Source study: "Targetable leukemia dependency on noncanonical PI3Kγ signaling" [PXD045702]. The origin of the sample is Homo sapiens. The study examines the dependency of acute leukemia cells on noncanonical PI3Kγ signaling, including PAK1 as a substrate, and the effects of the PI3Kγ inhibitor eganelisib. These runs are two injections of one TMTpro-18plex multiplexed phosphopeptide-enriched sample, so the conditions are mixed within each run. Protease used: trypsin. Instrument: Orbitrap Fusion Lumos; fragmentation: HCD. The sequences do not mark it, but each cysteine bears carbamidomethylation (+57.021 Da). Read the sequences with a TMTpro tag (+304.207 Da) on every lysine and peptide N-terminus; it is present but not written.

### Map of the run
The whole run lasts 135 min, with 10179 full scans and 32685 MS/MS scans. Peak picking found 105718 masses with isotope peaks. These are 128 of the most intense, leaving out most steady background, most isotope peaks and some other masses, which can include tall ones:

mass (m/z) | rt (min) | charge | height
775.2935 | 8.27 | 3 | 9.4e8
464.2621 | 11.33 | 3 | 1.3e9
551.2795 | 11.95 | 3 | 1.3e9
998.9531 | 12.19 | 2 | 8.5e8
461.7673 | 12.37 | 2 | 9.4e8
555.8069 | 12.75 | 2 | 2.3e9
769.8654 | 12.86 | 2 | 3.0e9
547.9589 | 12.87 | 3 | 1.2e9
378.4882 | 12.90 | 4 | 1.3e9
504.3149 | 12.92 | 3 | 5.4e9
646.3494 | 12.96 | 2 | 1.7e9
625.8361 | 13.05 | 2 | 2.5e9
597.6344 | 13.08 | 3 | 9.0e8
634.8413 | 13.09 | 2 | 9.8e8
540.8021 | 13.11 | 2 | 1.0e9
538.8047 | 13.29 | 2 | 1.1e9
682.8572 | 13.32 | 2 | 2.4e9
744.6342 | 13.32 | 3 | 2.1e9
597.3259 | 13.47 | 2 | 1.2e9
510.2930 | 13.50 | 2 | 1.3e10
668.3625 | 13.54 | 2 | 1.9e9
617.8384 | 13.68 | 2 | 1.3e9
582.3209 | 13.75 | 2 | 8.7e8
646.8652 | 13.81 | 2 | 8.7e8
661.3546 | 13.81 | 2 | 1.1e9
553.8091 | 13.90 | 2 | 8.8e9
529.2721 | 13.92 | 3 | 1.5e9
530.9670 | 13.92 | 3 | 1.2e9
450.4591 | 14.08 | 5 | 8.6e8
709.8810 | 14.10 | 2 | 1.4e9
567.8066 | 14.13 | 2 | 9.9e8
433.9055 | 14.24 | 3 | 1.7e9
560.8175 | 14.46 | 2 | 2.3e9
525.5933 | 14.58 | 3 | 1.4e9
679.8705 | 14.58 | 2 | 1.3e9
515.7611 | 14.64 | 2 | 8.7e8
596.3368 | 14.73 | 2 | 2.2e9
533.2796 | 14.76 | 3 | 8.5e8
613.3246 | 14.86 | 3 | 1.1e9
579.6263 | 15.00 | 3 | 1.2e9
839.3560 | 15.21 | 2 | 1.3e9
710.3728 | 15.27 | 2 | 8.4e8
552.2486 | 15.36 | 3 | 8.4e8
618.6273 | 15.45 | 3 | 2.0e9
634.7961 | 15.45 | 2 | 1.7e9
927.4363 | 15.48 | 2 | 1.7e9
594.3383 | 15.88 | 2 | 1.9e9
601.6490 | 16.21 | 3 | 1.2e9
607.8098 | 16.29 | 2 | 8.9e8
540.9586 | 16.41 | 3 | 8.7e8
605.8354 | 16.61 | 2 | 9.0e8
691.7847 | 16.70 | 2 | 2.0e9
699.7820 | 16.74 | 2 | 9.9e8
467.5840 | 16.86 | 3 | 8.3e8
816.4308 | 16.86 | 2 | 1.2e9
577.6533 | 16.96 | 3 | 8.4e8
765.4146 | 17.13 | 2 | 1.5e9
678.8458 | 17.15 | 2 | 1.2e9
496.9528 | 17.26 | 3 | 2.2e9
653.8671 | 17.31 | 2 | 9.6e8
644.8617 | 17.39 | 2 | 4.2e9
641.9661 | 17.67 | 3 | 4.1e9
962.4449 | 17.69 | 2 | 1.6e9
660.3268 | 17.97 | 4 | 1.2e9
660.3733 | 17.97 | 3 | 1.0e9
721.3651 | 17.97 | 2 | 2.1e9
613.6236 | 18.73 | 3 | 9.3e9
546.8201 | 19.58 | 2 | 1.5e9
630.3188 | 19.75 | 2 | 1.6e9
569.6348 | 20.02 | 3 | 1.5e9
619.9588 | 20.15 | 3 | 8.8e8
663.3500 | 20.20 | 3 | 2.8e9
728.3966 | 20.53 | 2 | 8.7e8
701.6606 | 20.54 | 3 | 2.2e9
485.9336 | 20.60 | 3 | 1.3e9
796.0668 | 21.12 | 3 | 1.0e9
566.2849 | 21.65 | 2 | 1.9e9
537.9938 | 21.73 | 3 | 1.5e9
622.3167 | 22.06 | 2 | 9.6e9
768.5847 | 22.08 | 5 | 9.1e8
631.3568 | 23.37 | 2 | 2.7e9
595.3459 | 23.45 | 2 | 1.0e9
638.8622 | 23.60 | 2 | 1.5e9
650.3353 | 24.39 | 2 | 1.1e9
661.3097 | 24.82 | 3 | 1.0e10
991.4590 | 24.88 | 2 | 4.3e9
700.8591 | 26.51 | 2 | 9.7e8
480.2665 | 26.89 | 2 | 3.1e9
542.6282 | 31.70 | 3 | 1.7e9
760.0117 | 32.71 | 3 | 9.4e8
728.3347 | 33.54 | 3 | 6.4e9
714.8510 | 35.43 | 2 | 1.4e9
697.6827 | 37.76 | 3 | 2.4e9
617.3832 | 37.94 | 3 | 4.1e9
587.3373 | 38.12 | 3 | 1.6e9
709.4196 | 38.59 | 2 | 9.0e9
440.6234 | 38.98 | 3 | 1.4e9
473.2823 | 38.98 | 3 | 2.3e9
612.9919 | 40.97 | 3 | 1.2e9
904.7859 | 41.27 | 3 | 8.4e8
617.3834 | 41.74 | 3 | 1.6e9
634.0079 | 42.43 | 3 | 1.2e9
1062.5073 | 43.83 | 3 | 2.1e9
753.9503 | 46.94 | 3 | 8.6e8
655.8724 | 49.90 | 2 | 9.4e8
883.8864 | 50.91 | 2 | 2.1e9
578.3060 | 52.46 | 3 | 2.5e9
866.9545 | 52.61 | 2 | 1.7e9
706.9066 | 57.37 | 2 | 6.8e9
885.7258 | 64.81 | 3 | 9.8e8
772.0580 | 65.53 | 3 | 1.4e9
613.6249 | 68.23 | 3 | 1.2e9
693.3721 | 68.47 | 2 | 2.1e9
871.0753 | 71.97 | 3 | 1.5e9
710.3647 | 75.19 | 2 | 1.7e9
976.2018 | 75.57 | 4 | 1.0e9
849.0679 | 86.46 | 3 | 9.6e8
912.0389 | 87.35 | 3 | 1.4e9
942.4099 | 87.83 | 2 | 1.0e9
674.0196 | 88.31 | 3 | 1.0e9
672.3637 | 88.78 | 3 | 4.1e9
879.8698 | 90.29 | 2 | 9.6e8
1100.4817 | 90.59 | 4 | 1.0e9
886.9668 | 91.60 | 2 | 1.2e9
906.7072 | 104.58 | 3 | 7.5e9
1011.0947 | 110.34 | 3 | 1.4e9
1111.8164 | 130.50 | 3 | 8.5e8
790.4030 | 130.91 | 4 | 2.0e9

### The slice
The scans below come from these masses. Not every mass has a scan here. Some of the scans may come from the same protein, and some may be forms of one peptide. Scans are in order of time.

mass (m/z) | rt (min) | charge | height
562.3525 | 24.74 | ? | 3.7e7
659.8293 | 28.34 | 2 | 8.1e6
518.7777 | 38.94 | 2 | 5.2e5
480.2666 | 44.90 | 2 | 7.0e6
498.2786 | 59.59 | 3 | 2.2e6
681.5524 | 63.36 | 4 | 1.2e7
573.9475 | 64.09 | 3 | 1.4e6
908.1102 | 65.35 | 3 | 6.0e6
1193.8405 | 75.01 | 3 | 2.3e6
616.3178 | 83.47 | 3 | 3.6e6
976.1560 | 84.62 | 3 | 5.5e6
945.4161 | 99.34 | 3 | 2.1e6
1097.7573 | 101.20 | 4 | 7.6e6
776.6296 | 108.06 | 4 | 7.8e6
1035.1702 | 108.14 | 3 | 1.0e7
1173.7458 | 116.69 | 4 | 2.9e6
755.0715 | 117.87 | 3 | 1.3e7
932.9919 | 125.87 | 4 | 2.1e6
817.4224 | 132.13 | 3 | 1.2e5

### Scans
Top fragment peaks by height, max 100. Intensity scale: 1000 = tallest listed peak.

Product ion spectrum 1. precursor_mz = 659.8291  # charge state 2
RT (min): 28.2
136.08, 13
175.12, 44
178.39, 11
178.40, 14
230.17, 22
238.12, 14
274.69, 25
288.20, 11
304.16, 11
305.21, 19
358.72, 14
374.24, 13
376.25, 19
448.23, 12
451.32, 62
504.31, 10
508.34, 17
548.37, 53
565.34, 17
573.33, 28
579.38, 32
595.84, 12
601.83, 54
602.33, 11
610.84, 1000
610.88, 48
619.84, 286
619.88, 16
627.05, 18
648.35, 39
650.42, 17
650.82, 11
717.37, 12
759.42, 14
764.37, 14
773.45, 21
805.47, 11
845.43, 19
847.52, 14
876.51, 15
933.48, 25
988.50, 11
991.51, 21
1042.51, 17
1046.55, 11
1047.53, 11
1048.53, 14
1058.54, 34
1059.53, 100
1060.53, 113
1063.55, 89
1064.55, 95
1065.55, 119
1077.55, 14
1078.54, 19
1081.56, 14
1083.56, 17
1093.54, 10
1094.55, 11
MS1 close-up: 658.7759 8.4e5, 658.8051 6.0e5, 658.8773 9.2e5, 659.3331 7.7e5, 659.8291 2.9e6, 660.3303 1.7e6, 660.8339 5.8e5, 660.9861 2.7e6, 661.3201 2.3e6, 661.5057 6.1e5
Fragment matches: [(175.12, "y1 +R"), (288.20, "y2 +L"), (448.23, "y3 +C"), (648.35, "y5 +SL"), (376.25, "b1 +A"), (504.31, "b2 +Q"), (717.37, "y6-H3PO4"), (845.43, "y7-H3PO4"), (573.33, "b3-H3PO4"), (773.45, "b5-H3PO4"), (933.48, "b6-H3PO4"), (610.84, "precursor-H3PO4 2+"), (650.82, "precursor-H2O 2+"), (305.21, "intact tag")]
Top hit: AQS(+79.97)SLCLR
P(correct): 98%
Source protein: Coiled-coil domain-containing protein 88B (CCDC88B, A6NC98)

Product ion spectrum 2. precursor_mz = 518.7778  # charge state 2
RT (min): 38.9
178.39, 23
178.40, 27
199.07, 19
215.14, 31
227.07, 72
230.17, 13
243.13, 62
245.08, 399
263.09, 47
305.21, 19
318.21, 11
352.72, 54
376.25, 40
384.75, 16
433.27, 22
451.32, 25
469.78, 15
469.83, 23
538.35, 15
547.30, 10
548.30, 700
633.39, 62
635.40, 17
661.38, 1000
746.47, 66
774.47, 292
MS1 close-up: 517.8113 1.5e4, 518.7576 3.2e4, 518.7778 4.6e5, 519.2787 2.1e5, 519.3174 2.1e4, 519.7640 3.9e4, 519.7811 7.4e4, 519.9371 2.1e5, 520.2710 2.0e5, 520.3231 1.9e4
Fragment matches: none
Top hit: unidentified

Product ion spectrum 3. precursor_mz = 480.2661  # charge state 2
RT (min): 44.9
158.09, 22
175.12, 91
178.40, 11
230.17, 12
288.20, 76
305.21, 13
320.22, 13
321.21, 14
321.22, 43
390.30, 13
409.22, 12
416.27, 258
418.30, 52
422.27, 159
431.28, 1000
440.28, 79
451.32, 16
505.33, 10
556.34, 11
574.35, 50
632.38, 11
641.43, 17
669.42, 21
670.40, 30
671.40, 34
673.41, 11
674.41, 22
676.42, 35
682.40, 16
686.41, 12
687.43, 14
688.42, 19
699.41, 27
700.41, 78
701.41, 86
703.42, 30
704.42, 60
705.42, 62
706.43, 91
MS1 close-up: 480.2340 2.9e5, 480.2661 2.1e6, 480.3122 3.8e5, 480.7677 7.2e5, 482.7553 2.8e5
Fragment matches: none
Top hit: no confident match

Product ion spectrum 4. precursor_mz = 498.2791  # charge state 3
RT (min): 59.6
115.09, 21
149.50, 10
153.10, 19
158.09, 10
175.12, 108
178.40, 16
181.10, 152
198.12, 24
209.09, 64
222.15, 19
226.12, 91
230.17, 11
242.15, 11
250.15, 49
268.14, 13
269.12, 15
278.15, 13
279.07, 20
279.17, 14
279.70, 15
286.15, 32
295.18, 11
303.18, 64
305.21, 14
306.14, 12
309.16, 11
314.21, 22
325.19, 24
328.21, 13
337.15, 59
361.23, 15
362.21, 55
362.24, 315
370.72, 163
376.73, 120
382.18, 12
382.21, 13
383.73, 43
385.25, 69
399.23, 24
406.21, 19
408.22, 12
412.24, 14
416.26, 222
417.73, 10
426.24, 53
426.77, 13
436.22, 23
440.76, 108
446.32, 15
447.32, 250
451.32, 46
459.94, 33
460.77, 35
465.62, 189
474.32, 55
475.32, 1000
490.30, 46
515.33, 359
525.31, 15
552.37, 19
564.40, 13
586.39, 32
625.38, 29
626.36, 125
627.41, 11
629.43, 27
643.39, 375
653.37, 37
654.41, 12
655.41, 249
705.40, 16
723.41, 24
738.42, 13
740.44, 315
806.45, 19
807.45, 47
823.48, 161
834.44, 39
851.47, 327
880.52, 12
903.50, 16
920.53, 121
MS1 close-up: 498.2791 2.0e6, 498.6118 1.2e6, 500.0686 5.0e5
Fragment matches: [(175.12, "y1 +R"), (303.18, "y2 +Q"), (416.26, "y3 +L"), (515.33, "y4 +V"), (643.39, "y5 +Q"), (740.44, "y6 +P"), (370.72, "y6 2+"), (362.24, "b1 +G"), (475.32, "b2 +L"), (158.09, "y1-NH3"), (286.15, "y2-NH3"), (399.23, "y3-NH3"), (626.36, "y5-NH3"), (723.41, "y6-NH3"), (362.21, "y6-NH3 2+"), (823.48, "y7-H3PO4"), (412.24, "y7-H3PO4 2+"), (920.53, "y8-H3PO4"), (460.77, "y8-H3PO4 2+"), (655.41, "b4-H3PO4"), (880.52, "b6-H3PO4"), (447.32, "a2"), (465.62, "precursor-H3PO4 3+"), (198.12, "int(PQ-CO)"), (226.12, "int(PQ)"), (242.15, "int(LQ)"), (279.07, "int(PT(+79.97))"), (325.19, "int(PQV)"), (305.21, "intact tag")]
Top hit: GLPT(+79.97)PQVLQR
P(correct): 99%
Source protein: MAP kinase-interacting serine/threonine-protein kinase 1 (MKNK1, Q9BUB5)

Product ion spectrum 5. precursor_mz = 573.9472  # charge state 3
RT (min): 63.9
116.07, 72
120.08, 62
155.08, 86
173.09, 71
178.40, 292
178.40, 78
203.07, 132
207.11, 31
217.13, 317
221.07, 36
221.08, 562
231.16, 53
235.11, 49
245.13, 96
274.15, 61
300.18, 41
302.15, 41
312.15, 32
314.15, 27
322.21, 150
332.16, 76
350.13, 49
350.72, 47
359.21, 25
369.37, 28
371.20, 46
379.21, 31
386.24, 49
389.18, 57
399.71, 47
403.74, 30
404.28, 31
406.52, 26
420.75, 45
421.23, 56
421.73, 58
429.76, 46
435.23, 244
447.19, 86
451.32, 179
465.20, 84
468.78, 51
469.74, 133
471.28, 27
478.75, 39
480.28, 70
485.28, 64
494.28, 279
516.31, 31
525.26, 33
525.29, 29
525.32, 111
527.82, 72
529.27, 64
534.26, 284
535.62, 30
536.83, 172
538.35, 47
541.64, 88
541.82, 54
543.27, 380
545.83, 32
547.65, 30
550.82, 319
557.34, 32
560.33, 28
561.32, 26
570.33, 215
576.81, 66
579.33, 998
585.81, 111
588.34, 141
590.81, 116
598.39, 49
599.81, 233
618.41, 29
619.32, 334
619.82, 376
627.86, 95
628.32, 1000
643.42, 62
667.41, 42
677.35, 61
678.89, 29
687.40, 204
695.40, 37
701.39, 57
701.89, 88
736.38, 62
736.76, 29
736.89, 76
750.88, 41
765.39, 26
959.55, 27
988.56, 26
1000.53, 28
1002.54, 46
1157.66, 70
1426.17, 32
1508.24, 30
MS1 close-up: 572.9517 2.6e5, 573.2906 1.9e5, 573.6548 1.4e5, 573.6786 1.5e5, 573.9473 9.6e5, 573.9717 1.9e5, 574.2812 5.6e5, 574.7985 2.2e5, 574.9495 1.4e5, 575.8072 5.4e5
Fragment matches: [(221.08, "y2 +SD"), (465.20, "y4 +PF"), (231.16, "b1 2+ +R"), (371.20, "b3 2+ +IS(+79.97)"), (399.71, "b4 2+ +G"), (435.23, "b5 2+ +A"), (478.75, "b6 2+ +S"), (543.27, "b7 2+ +E"), (599.81, "b8 2+ +L"), (628.32, "b9 2+ +G"), (203.07, "y2-H2O"), (350.13, "y3-H2O"), (447.19, "y4-H2O"), (643.42, "b3-H3PO4"), (322.21, "b3-H3PO4 2+"), (350.72, "b4-H3PO4 2+"), (386.24, "b5-H3PO4 2+"), (429.76, "b6-H3PO4 2+"), (469.74, "b6-H2O 2+"), (494.28, "b7-H3PO4 2+"), (534.26, "b7-H2O 2+"), (550.82, "b8-H3PO4 2+"), (590.81, "b8-H2O 2+"), (1157.66, "b9-H3PO4"), (579.33, "b9-H3PO4 2+"), (619.32, "b9-H2O 2+"), (627.86, "b10-H3PO4 2+"), (701.39, "b11-H3PO4 2+"), (155.08, "int(GP)"), (207.11, "int(FS-CO)"), (217.13, "int(PF-CO)"), (235.11, "int(FS)"), (245.13, "int(PF)"), (302.15, "int(GPF)"), (314.15, "int(PFS-H2O)"), (332.16, "int(PFS)"), (389.18, "int(GPFS)"), (120.08, "F immonium"), (619.82, "b9-H2O 2+ isotope"), (701.89, "b11-H3PO4 2+ isotope")]
Top hit: RIS(+79.97)GASELGPFSD
P(correct): 99%
Source protein: a variant or close relative of Runt-related transcription factor 2 (RUNX2, Q13950)

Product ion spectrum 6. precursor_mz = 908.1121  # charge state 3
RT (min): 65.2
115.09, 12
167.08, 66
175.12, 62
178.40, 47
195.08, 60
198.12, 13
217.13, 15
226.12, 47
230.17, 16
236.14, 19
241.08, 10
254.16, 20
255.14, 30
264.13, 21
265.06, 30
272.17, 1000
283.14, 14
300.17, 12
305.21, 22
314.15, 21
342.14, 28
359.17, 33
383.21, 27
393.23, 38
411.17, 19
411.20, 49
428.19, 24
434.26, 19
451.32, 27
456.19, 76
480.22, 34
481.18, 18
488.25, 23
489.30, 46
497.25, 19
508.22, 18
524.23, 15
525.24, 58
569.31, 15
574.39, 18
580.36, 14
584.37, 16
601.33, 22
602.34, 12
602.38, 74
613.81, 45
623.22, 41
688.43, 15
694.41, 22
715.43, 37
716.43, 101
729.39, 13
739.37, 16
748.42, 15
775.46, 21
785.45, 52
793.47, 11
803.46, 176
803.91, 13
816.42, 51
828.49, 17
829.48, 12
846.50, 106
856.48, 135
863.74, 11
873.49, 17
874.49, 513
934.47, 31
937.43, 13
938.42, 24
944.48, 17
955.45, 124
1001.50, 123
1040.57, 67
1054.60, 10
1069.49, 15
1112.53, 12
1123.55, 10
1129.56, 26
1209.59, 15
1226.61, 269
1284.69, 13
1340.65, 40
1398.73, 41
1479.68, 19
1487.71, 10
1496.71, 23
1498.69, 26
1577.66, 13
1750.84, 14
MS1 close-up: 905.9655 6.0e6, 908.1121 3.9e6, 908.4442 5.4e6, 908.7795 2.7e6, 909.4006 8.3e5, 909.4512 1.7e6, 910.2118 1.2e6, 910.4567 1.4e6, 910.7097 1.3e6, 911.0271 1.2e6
Fragment matches: [(175.12, "y1 +R"), (272.17, "y2 +P"), (488.25, "y4 +TD"), (601.33, "y5 +I"), (729.39, "y6 +Q"), (816.42, "y7 +S"), (944.48, "y8 +Q"), (1001.50, "y9 +G"), (1129.56, "y10 +Q"), (1226.61, "y11 +P"), (613.81, "y11 2+"), (1340.65, "y12 +N"), (1487.71, "y13 +F"), (489.30, "b2 +PS"), (602.38, "b3 +L"), (716.43, "b4 +N"), (803.46, "b5 +S"), (874.49, "b6 +A"), (1496.71, "b11"), (254.16, "y2-H2O"), (255.14, "y2-NH3"), (1112.53, "y10-NH3"), (1209.59, "y11-NH3"), (1750.84, "y16-H3PO4"), (584.37, "b3-H2O"), (785.45, "b5-H2O"), (856.48, "b6-H2O"), (1040.57, "b8-H3PO4"), (1284.69, "b10-H3PO4"), (1398.73, "b11-H3PO4"), (1479.68, "b11-NH3"), (574.39, "a3"), (688.43, "a4"), (775.46, "a5"), (846.50, "a6"), (198.12, "int(PQ-CO)"), (226.12, "int(PQ)"), (265.06, "int(PS(+79.97))"), (283.14, "int(PQG)"), (359.17, "int(PFN)"), (411.20, "int(PQGQ)"), (623.22, "int(PS(+79.97)PFN)"), (305.21, "intact tag")]
Top hit: PSLNSAPS(+79.97)PFNPQGQSQITDPR
P(correct): 99%
Source protein: Runt-related transcription factor 2 (RUNX2, Q13950)

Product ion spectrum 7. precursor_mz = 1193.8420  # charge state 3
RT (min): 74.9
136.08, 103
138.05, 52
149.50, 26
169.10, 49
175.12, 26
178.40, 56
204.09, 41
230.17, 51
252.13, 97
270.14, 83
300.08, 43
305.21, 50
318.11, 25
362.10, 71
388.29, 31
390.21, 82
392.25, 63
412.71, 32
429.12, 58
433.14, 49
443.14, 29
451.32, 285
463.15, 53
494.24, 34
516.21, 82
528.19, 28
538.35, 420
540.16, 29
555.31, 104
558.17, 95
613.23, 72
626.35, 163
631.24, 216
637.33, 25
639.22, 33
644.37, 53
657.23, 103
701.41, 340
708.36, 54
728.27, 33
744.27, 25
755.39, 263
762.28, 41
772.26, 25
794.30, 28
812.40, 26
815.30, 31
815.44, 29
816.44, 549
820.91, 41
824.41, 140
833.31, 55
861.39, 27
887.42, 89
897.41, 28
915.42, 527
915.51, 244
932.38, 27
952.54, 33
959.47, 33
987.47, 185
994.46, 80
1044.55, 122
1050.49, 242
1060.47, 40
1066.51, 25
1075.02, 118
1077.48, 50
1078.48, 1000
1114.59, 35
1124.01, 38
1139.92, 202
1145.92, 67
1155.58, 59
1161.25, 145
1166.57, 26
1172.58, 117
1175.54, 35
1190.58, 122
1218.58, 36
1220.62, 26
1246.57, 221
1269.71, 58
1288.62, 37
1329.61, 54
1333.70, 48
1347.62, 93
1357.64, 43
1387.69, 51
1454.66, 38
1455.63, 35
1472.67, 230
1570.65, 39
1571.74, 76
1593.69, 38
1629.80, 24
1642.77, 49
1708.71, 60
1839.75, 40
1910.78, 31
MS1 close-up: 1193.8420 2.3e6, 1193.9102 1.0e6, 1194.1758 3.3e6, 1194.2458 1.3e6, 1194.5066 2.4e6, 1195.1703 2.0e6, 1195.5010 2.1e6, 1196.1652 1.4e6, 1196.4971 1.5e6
Fragment matches: [(451.32, "y1 +K"), (538.35, "y2 +S"), (701.41, "y3 +Y"), (816.44, "y4 +D"), (915.51, "y5 +V"), (1044.55, "y6 +E"), (1288.62, "y8 +DE"), (1570.65, "y10 +DS(+79.97)"), (392.25, "b1 +S"), (555.31, "b2 +Y"), (626.35, "b3 +A"), (755.39, "b4 +E"), (915.42, "b5 +C"), (1078.48, "b6 +Y"), (1175.54, "b7 +P"), (1246.57, "b8 +A"), (1347.62, "b9 +T"), (1593.69, "b11 +MD"), (1708.71, "b12 +D"), (1839.75, "b13 +M"), (1910.78, "b14 +A"), (1155.58, "y7-H2O"), (1357.64, "y9-H3PO4"), (1472.67, "y10-H3PO4"), (1571.74, "y11-H3PO4"), (1642.77, "y12-H3PO4"), (897.41, "b5-H2O"), (1060.47, "b6-H2O"), (1329.61, "b9-H2O"), (887.42, "a5"), (1050.49, "a6"), (1218.58, "a8"), (169.10, "int(PA)"), (252.13, "int(PAT-H2O)"), (270.14, "int(PAT)"), (318.11, "int(DMA)"), (362.10, "int(MDD)"), (433.14, "int(DDMA)"), (463.15, "int(TMDD)"), (516.21, "int(PATMD)"), (631.24, "int(PATMDD)"), (136.08, "Y immonium"), (305.21, "intact tag")]
Top hit: SYAECYPATMDDMAVDS(+79.97)DEEVDYSK
P(correct): 99%
Source protein: Protein Red (IK, Q13123)

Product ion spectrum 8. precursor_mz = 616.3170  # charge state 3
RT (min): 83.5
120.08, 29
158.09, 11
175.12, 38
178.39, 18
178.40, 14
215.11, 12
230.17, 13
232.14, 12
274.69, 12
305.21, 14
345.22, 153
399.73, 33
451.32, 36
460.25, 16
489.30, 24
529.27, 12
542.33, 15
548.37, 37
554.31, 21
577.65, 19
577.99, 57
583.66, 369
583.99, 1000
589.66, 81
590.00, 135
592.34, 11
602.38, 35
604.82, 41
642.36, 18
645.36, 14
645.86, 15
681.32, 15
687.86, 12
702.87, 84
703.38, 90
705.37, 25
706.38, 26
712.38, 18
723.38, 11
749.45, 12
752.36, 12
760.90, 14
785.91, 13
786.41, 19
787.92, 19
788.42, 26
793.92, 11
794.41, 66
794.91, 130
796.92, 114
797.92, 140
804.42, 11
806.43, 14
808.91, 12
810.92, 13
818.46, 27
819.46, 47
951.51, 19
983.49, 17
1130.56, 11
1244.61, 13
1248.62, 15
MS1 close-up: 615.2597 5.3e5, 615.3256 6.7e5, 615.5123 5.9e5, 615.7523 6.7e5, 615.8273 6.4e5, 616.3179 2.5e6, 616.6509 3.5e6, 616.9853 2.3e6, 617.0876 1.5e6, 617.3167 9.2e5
Fragment matches: [(175.12, "y1 +R"), (232.14, "y2 +G"), (345.22, "y3 +L"), (460.25, "y4 +D"), (489.30, "b2 +PS"), (602.38, "b3 +L"), (749.45, "b4 +F"), (951.51, "b6 +SD"), (554.31, "b7 2+ +R"), (158.09, "y1-NH3"), (215.11, "y2-NH3"), (529.27, "y5-H3PO4"), (642.36, "y6-H3PO4"), (399.73, "y7-H3PO4 2+"), (645.36, "b9-H3PO4 2+"), (702.87, "b10-H3PO4 2+"), (583.66, "precursor-H3PO4 3+"), (120.08, "F immonium"), (305.21, "intact tag"), (645.86, "b9-H3PO4 2+ isotope"), (703.38, "b10-H3PO4 2+ isotope")]
Top hit: PSLFSDRLS(+79.97)DLGR
P(correct): 99%
Source protein: Runt-related transcription factor 2 (RUNX2, Q13950)

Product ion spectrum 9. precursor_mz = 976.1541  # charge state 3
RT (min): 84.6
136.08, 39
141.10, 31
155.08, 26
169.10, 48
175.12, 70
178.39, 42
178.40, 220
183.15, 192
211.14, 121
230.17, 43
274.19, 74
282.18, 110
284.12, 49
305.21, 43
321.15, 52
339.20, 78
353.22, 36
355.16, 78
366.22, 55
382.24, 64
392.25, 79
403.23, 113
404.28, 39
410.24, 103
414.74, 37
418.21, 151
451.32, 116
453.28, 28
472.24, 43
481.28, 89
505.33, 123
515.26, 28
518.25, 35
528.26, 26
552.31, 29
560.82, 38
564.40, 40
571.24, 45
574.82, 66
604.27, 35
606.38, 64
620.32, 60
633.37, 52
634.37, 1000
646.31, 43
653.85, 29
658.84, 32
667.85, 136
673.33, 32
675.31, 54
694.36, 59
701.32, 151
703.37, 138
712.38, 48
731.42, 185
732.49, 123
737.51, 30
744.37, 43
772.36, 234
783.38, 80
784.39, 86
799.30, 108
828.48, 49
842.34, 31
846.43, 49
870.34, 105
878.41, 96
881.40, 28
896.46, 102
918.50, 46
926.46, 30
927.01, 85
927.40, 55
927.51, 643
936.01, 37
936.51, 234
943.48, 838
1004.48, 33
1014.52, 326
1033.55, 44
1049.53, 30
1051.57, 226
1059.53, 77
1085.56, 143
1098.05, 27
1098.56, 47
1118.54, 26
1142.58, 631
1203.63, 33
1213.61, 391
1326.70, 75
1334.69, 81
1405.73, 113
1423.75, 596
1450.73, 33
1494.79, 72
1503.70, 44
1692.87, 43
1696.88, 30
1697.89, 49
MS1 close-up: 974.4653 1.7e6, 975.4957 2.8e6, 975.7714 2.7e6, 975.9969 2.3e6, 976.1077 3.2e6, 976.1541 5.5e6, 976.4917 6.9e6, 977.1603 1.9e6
Fragment matches: [(175.12, "y1 +R"), (274.19, "y2 +V"), (403.23, "y3 +E"), (518.25, "y4 +D"), (646.31, "y5 +Q"), (846.43, "y7 +SL"), (943.48, "y8 +P"), (472.24, "y8 2+"), (1014.52, "y9 +A"), (1085.56, "y10 +A"), (1142.58, "y11 +G"), (1213.61, "y12 +A"), (1326.70, "y13 +L"), (1423.75, "y14 +P"), (712.38, "y14 2+"), (1494.79, "y15 +A"), (392.25, "b1 +S"), (505.33, "b2 +L"), (634.37, "b3 +E"), (731.42, "b4 +P"), (828.48, "b5 +P"), (1503.70, "b12"), (926.46, "y8-NH3"), (703.37, "y14-H2O 2+"), (1049.53, "y22-H3PO4 2+"), (1098.05, "y23-H3PO4 2+"), (1051.57, "b8-H3PO4"), (1334.69, "b11-H3PO4"), (1405.73, "b12-H3PO4"), (606.38, "a3"), (141.10, "int(AP-CO)"), (155.08, "int(PG)"), (169.10, "int(AP)"), (183.15, "int(PL-CO)"), (211.14, "int(PL)"), (282.18, "int(APL)"), (284.12, "int(PGE)"), (339.20, "int(PLAG)"), (353.22, "int(APLA)"), (355.16, "int(PGEA)"), (410.24, "int(PLAGA)"), (481.28, "int(PLAGAA)"), (305.21, "intact tag"), (1098.56, "y23-H3PO4 2+ isotope")]
Top hit: SLEPPPGS(+79.97)PGEAPLAGAAPSLQDEVR
P(correct): 99%
Source protein: Coiled-coil domain-containing protein 88B (CCDC88B, A6NC98)

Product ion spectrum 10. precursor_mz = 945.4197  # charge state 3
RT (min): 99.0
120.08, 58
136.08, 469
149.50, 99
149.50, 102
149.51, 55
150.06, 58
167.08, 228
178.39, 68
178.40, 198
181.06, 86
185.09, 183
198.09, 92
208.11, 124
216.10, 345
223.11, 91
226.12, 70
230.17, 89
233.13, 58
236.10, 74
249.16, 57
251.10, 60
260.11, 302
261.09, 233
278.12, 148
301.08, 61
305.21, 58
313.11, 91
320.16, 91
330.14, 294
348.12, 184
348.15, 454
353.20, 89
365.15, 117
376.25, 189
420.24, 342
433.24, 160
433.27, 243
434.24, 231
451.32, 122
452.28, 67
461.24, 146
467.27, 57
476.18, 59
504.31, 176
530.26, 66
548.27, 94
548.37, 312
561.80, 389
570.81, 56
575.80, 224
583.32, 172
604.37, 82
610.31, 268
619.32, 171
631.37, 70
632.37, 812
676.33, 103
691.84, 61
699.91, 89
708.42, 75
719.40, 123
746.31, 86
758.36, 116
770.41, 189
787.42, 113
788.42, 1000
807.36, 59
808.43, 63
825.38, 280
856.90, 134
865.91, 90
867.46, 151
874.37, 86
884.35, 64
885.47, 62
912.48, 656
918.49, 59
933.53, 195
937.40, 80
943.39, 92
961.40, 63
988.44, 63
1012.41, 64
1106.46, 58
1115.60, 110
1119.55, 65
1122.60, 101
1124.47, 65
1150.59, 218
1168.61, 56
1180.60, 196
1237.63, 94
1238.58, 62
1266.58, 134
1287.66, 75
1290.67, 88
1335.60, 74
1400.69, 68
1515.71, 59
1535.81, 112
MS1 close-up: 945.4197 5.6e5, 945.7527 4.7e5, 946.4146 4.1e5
Fragment matches: [(150.06, "y1 +M"), (278.12, "y2 +Q"), (365.15, "y3 +S"), (825.38, "y7"), (988.44, "y8 +Y"), (433.27, "b1 +Q"), (504.31, "b2 +A"), (632.37, "b3 +Q"), (719.40, "b4 +S"), (1266.58, "b8"), (260.11, "y2-H2O"), (261.09, "y2-NH3"), (348.12, "y3-NH3"), (807.36, "y7-H2O"), (788.42, "b5-H3PO4"), (885.47, "b6-H3PO4"), (1168.61, "b8-H3PO4"), (1335.60, "b9-H2O"), (604.37, "a3"), (1238.58, "a8"), (330.14, "int(SYP-H2O)"), (348.15, "int(SYP)"), (461.24, "int(PSYL)"), (548.27, "int(PSYLS)"), (676.33, "int(PSYLSQ)"), (746.31, "int(PPWSYD)"), (136.08, "Y immonium"), (305.21, "intact tag")]
Top hit: QAQSS(+79.97)PPWSYDQSYPSYLSQM
P(correct): 99%
Source protein: Runt-related transcription factor 2 (RUNX2, Q13950)

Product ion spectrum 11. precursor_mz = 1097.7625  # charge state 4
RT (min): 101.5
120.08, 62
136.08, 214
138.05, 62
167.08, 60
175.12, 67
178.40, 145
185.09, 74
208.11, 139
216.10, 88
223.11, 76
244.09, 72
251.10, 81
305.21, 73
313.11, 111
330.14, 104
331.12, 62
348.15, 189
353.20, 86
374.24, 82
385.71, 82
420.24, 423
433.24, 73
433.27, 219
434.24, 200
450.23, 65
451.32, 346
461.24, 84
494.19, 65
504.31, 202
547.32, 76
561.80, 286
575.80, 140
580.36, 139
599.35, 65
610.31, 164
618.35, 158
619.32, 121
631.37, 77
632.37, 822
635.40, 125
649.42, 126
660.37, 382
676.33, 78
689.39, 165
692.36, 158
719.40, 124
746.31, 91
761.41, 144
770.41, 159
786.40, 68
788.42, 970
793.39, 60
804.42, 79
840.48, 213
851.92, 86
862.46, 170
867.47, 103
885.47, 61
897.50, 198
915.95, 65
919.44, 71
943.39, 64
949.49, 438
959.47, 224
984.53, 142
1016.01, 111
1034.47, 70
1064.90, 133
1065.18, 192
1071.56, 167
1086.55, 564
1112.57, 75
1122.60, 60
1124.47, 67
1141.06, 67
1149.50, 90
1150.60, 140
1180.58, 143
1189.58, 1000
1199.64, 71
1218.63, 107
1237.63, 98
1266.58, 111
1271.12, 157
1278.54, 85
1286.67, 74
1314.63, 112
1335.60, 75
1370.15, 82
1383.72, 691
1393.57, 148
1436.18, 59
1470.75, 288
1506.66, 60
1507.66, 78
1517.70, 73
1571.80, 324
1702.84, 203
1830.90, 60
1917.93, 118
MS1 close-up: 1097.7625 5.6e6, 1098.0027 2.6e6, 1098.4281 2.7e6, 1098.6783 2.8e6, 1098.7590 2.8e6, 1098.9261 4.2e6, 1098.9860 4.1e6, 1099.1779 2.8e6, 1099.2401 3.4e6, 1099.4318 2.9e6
Fragment matches: [(175.12, "y1 +R"), (450.23, "y4 +SST"), (660.37, "y6 +PL"), (761.41, "y7 +T"), (862.46, "y8 +T"), (949.49, "y9 +S"), (1086.55, "y10 +H"), (1199.64, "y11 +I"), (1286.67, "y12 +S"), (1383.72, "y13 +P"), (692.36, "y13 2+"), (1470.75, "y14 +S"), (1571.80, "y15 +T"), (786.40, "y15 2+"), (1702.84, "y16 +M"), (851.92, "y16 2+"), (1830.90, "y17 +Q"), (915.95, "y17 2+"), (1917.93, "y18 +S"), (959.47, "y18 2+"), (1016.01, "y19 2+ +L"), (1141.06, "y21 2+ +SY"), (1189.58, "y22 2+ +P"), (793.39, "y22 3+"), (1271.12, "y23 2+ +Y"), (1314.63, "y24 2+ +S"), (919.44, "y25 3+ +Q"), (1436.18, "y26 2+ +D"), (1517.70, "y27 2+ +Y"), (433.27, "b1 +Q"), (504.31, "b2 +A"), (632.37, "b3 +Q"), (719.40, "b4 +S"), (1266.58, "b8"), (1180.58, "y22-H2O 2+"), (1370.15, "y25-NH3 2+"), (788.42, "b5-H3PO4"), (885.47, "b6-H3PO4"), (1335.60, "b9-H2O"), (167.08, "int(PS-H2O)"), (185.09, "int(PS)"), (216.10, "int(QS)"), (223.11, "int(SY-CO)"), (244.09, "int(DQ)"), (251.10, "int(SY)"), (313.11, "int(DQS-H2O)"), (330.14, "int(SYP-H2O)"), (331.12, "int(DQS)"), (348.15, "int(SYP)"), (461.24, "int(PSYL)"), (494.19, "int(SYDQ)"), (676.33, "int(PSYLSQ)"), (746.31, "int(PPWSYD)"), (136.08, "Y immonium"), (305.21, "intact tag")]
Top hit: QAQSS(+79.97)PPWSYDQSYPSYLSQMTSPSIHSTTPLSSTR at M+1
P(correct): 98%
Source protein: Runt-related transcription factor 2 (RUNX2, Q13950)

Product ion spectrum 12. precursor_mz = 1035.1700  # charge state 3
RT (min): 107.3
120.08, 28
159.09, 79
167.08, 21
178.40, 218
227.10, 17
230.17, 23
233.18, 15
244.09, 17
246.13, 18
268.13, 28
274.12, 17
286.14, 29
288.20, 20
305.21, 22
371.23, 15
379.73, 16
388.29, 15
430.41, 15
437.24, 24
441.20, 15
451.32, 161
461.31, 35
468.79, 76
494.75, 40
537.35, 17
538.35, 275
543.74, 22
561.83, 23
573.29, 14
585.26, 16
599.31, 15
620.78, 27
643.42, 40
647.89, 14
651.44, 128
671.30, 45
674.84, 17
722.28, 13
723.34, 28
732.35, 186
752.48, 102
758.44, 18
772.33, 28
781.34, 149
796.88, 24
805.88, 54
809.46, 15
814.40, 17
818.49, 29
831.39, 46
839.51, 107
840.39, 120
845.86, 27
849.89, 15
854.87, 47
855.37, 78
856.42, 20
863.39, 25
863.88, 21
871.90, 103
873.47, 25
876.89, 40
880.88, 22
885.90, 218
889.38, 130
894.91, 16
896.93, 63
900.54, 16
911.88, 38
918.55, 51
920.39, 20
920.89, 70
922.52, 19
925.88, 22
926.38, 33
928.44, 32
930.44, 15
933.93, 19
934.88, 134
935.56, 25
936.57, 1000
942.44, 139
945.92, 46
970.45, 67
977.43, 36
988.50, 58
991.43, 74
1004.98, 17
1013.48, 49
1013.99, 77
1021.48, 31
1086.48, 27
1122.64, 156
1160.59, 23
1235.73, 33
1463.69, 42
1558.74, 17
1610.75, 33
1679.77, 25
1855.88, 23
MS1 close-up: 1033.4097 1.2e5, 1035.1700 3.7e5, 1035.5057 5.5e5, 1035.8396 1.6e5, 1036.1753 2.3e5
Fragment matches: [(451.32, "y1 +K"), (538.35, "y2 +S"), (651.44, "y3 +L"), (752.48, "y4 +T"), (839.51, "y5 +S"), (936.57, "y6 +P"), (468.79, "y6 2+"), (1122.64, "y7 +W"), (561.83, "y7 2+"), (1235.73, "y8 +L"), (461.31, "b1 +R"), (856.42, "b4 +IS(+79.97)D"), (1086.48, "b6 +DD"), (543.74, "b6 2+"), (781.34, "b11 2+"), (854.87, "b12 2+ +F"), (934.88, "b13 2+ +C"), (991.43, "b14 2+ +L"), (918.55, "y6-H2O"), (643.42, "b3-H3PO4"), (758.44, "b4-H3PO4"), (379.73, "b4-H3PO4 2+"), (873.47, "b5-H3PO4"), (437.24, "b5-H3PO4 2+"), (988.50, "b6-H3PO4"), (494.75, "b6-H3PO4 2+"), (585.26, "b7-H2O 2+"), (1160.59, "b8-H3PO4"), (620.78, "b8-H2O 2+"), (671.30, "b9-H2O 2+"), (674.84, "b10-H3PO4 2+"), (1463.69, "b11-H3PO4"), (732.35, "b11-H3PO4 2+"), (772.33, "b11-H2O 2+"), (1610.75, "b12-H3PO4"), (805.88, "b12-H3PO4 2+"), (845.86, "b12-H2O 2+"), (885.90, "b13-H3PO4 2+"), (925.88, "b13-H2O 2+"), (926.38, "b13-NH3 2+"), (942.44, "b14-H3PO4 2+"), (246.13, "int(CL-CO)"), (268.13, "int(PST-H2O)"), (274.12, "int(CL)"), (286.14, "int(PST)"), (120.08, "F immonium"), (159.09, "W immonium"), (305.21, "intact tag"), (855.37, "b12 2+ isotope")]
Top hit: RIS(+79.97)DDDTATSDFCLWPSTLSK
P(correct): 99%
Source protein: Runt-related transcription factor 2 (RUNX2, Q13950)

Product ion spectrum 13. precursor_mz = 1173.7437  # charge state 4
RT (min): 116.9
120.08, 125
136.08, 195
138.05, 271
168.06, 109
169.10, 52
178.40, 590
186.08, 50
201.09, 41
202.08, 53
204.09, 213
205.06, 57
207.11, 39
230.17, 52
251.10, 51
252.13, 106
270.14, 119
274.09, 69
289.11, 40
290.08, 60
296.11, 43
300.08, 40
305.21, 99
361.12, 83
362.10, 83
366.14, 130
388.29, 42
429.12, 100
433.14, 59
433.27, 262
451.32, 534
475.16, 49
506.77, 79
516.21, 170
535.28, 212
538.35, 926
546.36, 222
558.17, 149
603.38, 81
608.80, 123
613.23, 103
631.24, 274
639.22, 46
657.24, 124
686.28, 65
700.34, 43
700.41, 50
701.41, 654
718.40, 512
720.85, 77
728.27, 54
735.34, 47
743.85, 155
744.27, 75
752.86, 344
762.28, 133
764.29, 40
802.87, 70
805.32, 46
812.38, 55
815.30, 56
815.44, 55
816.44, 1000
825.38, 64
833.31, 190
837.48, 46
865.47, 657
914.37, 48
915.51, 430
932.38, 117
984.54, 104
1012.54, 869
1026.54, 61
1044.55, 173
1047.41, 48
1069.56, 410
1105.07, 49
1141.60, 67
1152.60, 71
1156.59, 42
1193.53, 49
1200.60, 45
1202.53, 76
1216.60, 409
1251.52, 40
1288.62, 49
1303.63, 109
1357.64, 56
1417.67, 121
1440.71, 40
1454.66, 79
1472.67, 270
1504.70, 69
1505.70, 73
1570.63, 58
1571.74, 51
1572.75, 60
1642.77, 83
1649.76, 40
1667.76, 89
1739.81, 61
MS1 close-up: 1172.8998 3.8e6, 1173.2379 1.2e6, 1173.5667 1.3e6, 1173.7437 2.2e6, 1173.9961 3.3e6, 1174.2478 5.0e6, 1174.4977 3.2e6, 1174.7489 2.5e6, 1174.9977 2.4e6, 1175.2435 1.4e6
Relative to scan 7, this peptide measures about 1112.44 Da heavier. Shared peaks include that scan's y1, y2, y3, y4, y5, y6, y8 and y10. Shifted by that mass: that scan's b1 to 1504.70 (b11 here), b2 to 1667.76 (b12 here).
Fragment matches: [(451.32, "y1 +K"), (538.35, "y2 +S"), (701.41, "y3 +Y"), (816.44, "y4 +D"), (915.51, "y5 +V"), (1044.55, "y6 +E"), (1288.62, "y8 +DE"), (1570.63, "y10 +DS(+79.97)"), (1251.52, "y19 2+"), (433.27, "b1 +Q"), (546.36, "b2 +L"), (603.38, "b3 +G"), (718.40, "b4 +D"), (865.47, "b5 +F"), (1012.54, "b6 +F"), (1069.56, "b7 +G"), (1216.60, "b8 +M(+15.99)"), (1303.63, "b9 +S"), (1417.67, "b10 +N"), (1504.70, "b11 +S"), (1667.76, "b12 +Y"), (1026.54, "y6-H2O"), (1357.64, "y9-H3PO4"), (1472.67, "y10-H3PO4"), (1571.74, "y11-H3PO4"), (1642.77, "y12-H3PO4"), (1202.53, "y19-H3PO4 2+"), (1152.60, "b8-CH4SO"), (1440.71, "b11-CH4SO"), (1649.76, "b12-H2O"), (837.48, "a5"), (984.54, "a6"), (169.10, "int(PA)"), (201.09, "int(AE)"), (202.08, "int(SN)"), (205.06, "int(GM(+15.99))"), (251.10, "int(SY)"), (252.13, "int(PAT-H2O)"), (270.14, "int(PAT)"), (289.11, "int(SNS)"), (290.08, "int(EC)"), (361.12, "int(AEC)"), (362.10, "int(MDD)"), (433.14, "int(DDMA)"), (516.21, "int(PATMD)"), (631.24, "int(PATMDD)"), (120.08, "F immonium"), (136.08, "Y immonium"), (305.21, "intact tag"), (1505.70, "b11 isotope"), (1572.75, "y11-H3PO4 isotope")]
Top hit: QLGDFFGM(+15.99)SNSYAECYPATMDDMAVDS(+79.97)DEEVDYSK
P(correct): 99%
Source protein: Protein Red (IK, Q13123)

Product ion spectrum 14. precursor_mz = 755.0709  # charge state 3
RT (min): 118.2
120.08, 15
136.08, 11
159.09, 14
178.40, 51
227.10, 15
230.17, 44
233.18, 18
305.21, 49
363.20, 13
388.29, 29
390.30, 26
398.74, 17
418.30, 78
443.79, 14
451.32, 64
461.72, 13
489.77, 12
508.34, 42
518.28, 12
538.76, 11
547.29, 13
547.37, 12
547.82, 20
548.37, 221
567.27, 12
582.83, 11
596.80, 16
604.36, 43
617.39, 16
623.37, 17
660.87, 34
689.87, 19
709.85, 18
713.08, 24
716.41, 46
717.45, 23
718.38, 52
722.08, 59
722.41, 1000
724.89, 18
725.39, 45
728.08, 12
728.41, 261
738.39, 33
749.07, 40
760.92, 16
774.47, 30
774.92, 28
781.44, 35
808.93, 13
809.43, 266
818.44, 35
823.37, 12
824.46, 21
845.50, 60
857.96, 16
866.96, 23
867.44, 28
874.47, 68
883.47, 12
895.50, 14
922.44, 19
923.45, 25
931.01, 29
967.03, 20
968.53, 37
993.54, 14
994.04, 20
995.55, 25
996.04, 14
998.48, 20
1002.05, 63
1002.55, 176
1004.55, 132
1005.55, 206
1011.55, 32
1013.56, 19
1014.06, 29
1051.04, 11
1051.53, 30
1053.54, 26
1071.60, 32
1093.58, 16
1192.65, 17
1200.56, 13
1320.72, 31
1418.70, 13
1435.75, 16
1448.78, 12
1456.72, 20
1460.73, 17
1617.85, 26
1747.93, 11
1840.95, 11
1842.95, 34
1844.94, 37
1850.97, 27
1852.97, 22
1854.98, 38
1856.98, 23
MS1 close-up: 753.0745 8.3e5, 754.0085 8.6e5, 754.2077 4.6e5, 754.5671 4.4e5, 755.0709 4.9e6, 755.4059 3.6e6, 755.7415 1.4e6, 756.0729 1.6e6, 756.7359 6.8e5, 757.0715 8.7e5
Fragment matches: none
Top hit: none found

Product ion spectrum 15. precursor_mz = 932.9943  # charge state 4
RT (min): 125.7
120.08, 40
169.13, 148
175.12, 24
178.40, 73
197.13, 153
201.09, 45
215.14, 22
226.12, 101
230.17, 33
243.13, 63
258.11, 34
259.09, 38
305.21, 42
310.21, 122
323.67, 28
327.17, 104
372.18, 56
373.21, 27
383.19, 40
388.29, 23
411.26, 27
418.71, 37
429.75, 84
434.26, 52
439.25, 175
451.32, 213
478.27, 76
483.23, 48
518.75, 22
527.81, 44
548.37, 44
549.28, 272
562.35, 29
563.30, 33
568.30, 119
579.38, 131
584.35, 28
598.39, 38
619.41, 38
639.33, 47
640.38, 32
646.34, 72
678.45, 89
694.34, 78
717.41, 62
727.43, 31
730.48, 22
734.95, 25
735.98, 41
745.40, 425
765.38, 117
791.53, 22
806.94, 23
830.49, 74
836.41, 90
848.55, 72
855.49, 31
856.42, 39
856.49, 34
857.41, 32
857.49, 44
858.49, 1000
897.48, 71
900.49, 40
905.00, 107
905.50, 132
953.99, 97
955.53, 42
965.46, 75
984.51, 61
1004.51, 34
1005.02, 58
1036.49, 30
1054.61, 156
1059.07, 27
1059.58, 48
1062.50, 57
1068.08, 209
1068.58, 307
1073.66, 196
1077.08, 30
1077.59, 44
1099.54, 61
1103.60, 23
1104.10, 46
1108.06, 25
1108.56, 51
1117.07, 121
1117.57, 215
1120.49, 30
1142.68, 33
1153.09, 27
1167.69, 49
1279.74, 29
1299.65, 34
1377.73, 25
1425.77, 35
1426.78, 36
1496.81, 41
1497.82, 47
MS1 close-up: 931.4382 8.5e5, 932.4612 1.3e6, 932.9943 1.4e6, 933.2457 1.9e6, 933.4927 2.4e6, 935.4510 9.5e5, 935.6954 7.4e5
Fragment matches: [(451.32, "y1 +K"), (579.38, "y2 +Q"), (678.45, "y3 +V"), (791.53, "y4 +L"), (848.55, "y5 +G"), (1073.66, "y7 +PQ"), (1377.73, "y9 +HS(+79.97)"), (953.99, "y14 2+"), (1004.51, "y15 2+ +T"), (1117.07, "y17 2+ +PQ"), (434.26, "b1 +E"), (549.28, "b2 +D"), (646.34, "b3 +P"), (745.40, "b4 +V"), (858.49, "b5 +L"), (1054.61, "b7 +PV"), (1167.69, "b8 +L"), (1425.77, "b10 +EE"), (1496.81, "b11 +A"), (562.35, "y2-NH3"), (1142.68, "y8-H3PO4"), (1279.74, "y9-H3PO4"), (640.38, "y9-H3PO4 2+"), (806.94, "y12-H3PO4 2+"), (905.00, "y14-H3PO4 2+"), (1068.08, "y17-H3PO4 2+"), (1108.06, "y17-H2O 2+"), (1108.56, "y17-NH3 2+"), (1103.60, "y18-H3PO4 2+"), (717.41, "a4"), (830.49, "a5"), (169.13, "int(PV-CO)"), (197.13, "int(PV)"), (201.09, "int(EA)"), (215.14, "int(LE-CO)"), (226.12, "int(PQ)"), (243.13, "int(LE)"), (259.09, "int(EE)"), (310.21, "int(PVL)"), (327.17, "int(PQT)"), (372.18, "int(LEE)"), (439.25, "int(PVLE)"), (568.30, "int(PVLEE)"), (639.33, "int(PVLEEA)"), (120.08, "F immonium"), (305.21, "intact tag"), (905.50, "y14-H3PO4 2+ isotope"), (1005.02, "y15 2+ isotope"), (1068.58, "y17-H3PO4 2+ isotope"), (1104.10, "y18-H3PO4 2+ isotope"), (1117.57, "y17 2+ isotope"), (1426.78, "b10 isotope"), (1497.82, "b11 isotope")]
Top hit: EDPVLPVLEEAPQTPVAFDHS(+79.97)PQGLVQK
P(correct): 99%
Source protein: Coiled-coil domain-containing protein 88B (CCDC88B, A6NC98)

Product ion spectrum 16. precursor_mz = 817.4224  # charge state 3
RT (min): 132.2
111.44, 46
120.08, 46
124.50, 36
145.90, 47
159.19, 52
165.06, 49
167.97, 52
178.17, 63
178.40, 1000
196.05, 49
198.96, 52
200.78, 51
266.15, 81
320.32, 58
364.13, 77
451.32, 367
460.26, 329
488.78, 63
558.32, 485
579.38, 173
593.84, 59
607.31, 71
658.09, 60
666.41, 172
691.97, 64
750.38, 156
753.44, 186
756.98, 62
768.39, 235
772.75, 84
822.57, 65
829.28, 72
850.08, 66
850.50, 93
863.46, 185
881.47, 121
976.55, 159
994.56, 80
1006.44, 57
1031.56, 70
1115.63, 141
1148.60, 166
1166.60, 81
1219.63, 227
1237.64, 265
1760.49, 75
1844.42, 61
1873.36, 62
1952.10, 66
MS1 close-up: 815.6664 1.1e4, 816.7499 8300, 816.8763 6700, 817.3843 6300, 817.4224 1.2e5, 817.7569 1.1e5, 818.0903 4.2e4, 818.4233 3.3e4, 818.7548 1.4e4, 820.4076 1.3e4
Fragment matches: none
Top hit: no reliable match

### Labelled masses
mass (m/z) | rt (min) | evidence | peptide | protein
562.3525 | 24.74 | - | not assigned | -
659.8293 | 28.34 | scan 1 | AQS(+79.97)SLCLR | CCDC88B
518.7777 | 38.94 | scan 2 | not assigned | -
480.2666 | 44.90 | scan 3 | not assigned | -
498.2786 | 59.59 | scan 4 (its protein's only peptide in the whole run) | GLPT(+79.97)PQVLQR | MKNK1 (rests on one peptide)
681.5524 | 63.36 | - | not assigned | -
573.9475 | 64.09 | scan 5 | RIS(+79.97)GASELGPFSD | a variant or close relative of RUNX2
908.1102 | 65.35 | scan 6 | PSLNSAPS(+79.97)PFNPQGQSQITDPR | RUNX2
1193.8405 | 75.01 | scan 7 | SYAECYPATMDDMAVDS(+79.97)DEEVDYSK | IK
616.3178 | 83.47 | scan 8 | PSLFSDRLS(+79.97)DLGR | RUNX2
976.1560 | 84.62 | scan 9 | SLEPPPGS(+79.97)PGEAPLAGAAPSLQDEVR | CCDC88B
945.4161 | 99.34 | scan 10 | QAQSS(+79.97)PPWSYDQSYPSYLSQM | RUNX2
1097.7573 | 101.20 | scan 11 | QAQSS(+79.97)PPWSYDQSYPSYLSQMTSPSIHSTTPLSSTR at M+1 | RUNX2
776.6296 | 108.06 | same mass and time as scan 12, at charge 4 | RIS(+79.97)DDDTATSDFCLWPSTLSK | RUNX2
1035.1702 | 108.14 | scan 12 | RIS(+79.97)DDDTATSDFCLWPSTLSK | RUNX2
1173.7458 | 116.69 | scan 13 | QLGDFFGM(+15.99)SNSYAECYPATMDDMAVDS(+79.97)DEEVDYSK | IK
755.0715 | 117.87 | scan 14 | not assigned | -
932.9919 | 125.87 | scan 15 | EDPVLPVLEEAPQTPVAFDHS(+79.97)PQGLVQK | CCDC88B
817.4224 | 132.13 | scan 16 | not assigned | -

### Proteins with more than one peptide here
- Scans 1, 9 and 15: 3 peptides of Coiled-coil domain-containing protein 88B (CCDC88B, A6NC98). These scans cover residues 429-454, 494-521 and 1377-1384 of its 1476 residues.
- Scans 5, 6, 8, 10, 11 and 12: 6 peptides of Runt-related transcription factor 2 (RUNX2, Q13950) or of its close relatives.
- Scans 7 and 13: 2 peptides of Protein Red (IK, Q13123). These scans cover residues 434-468 of its 557 residues.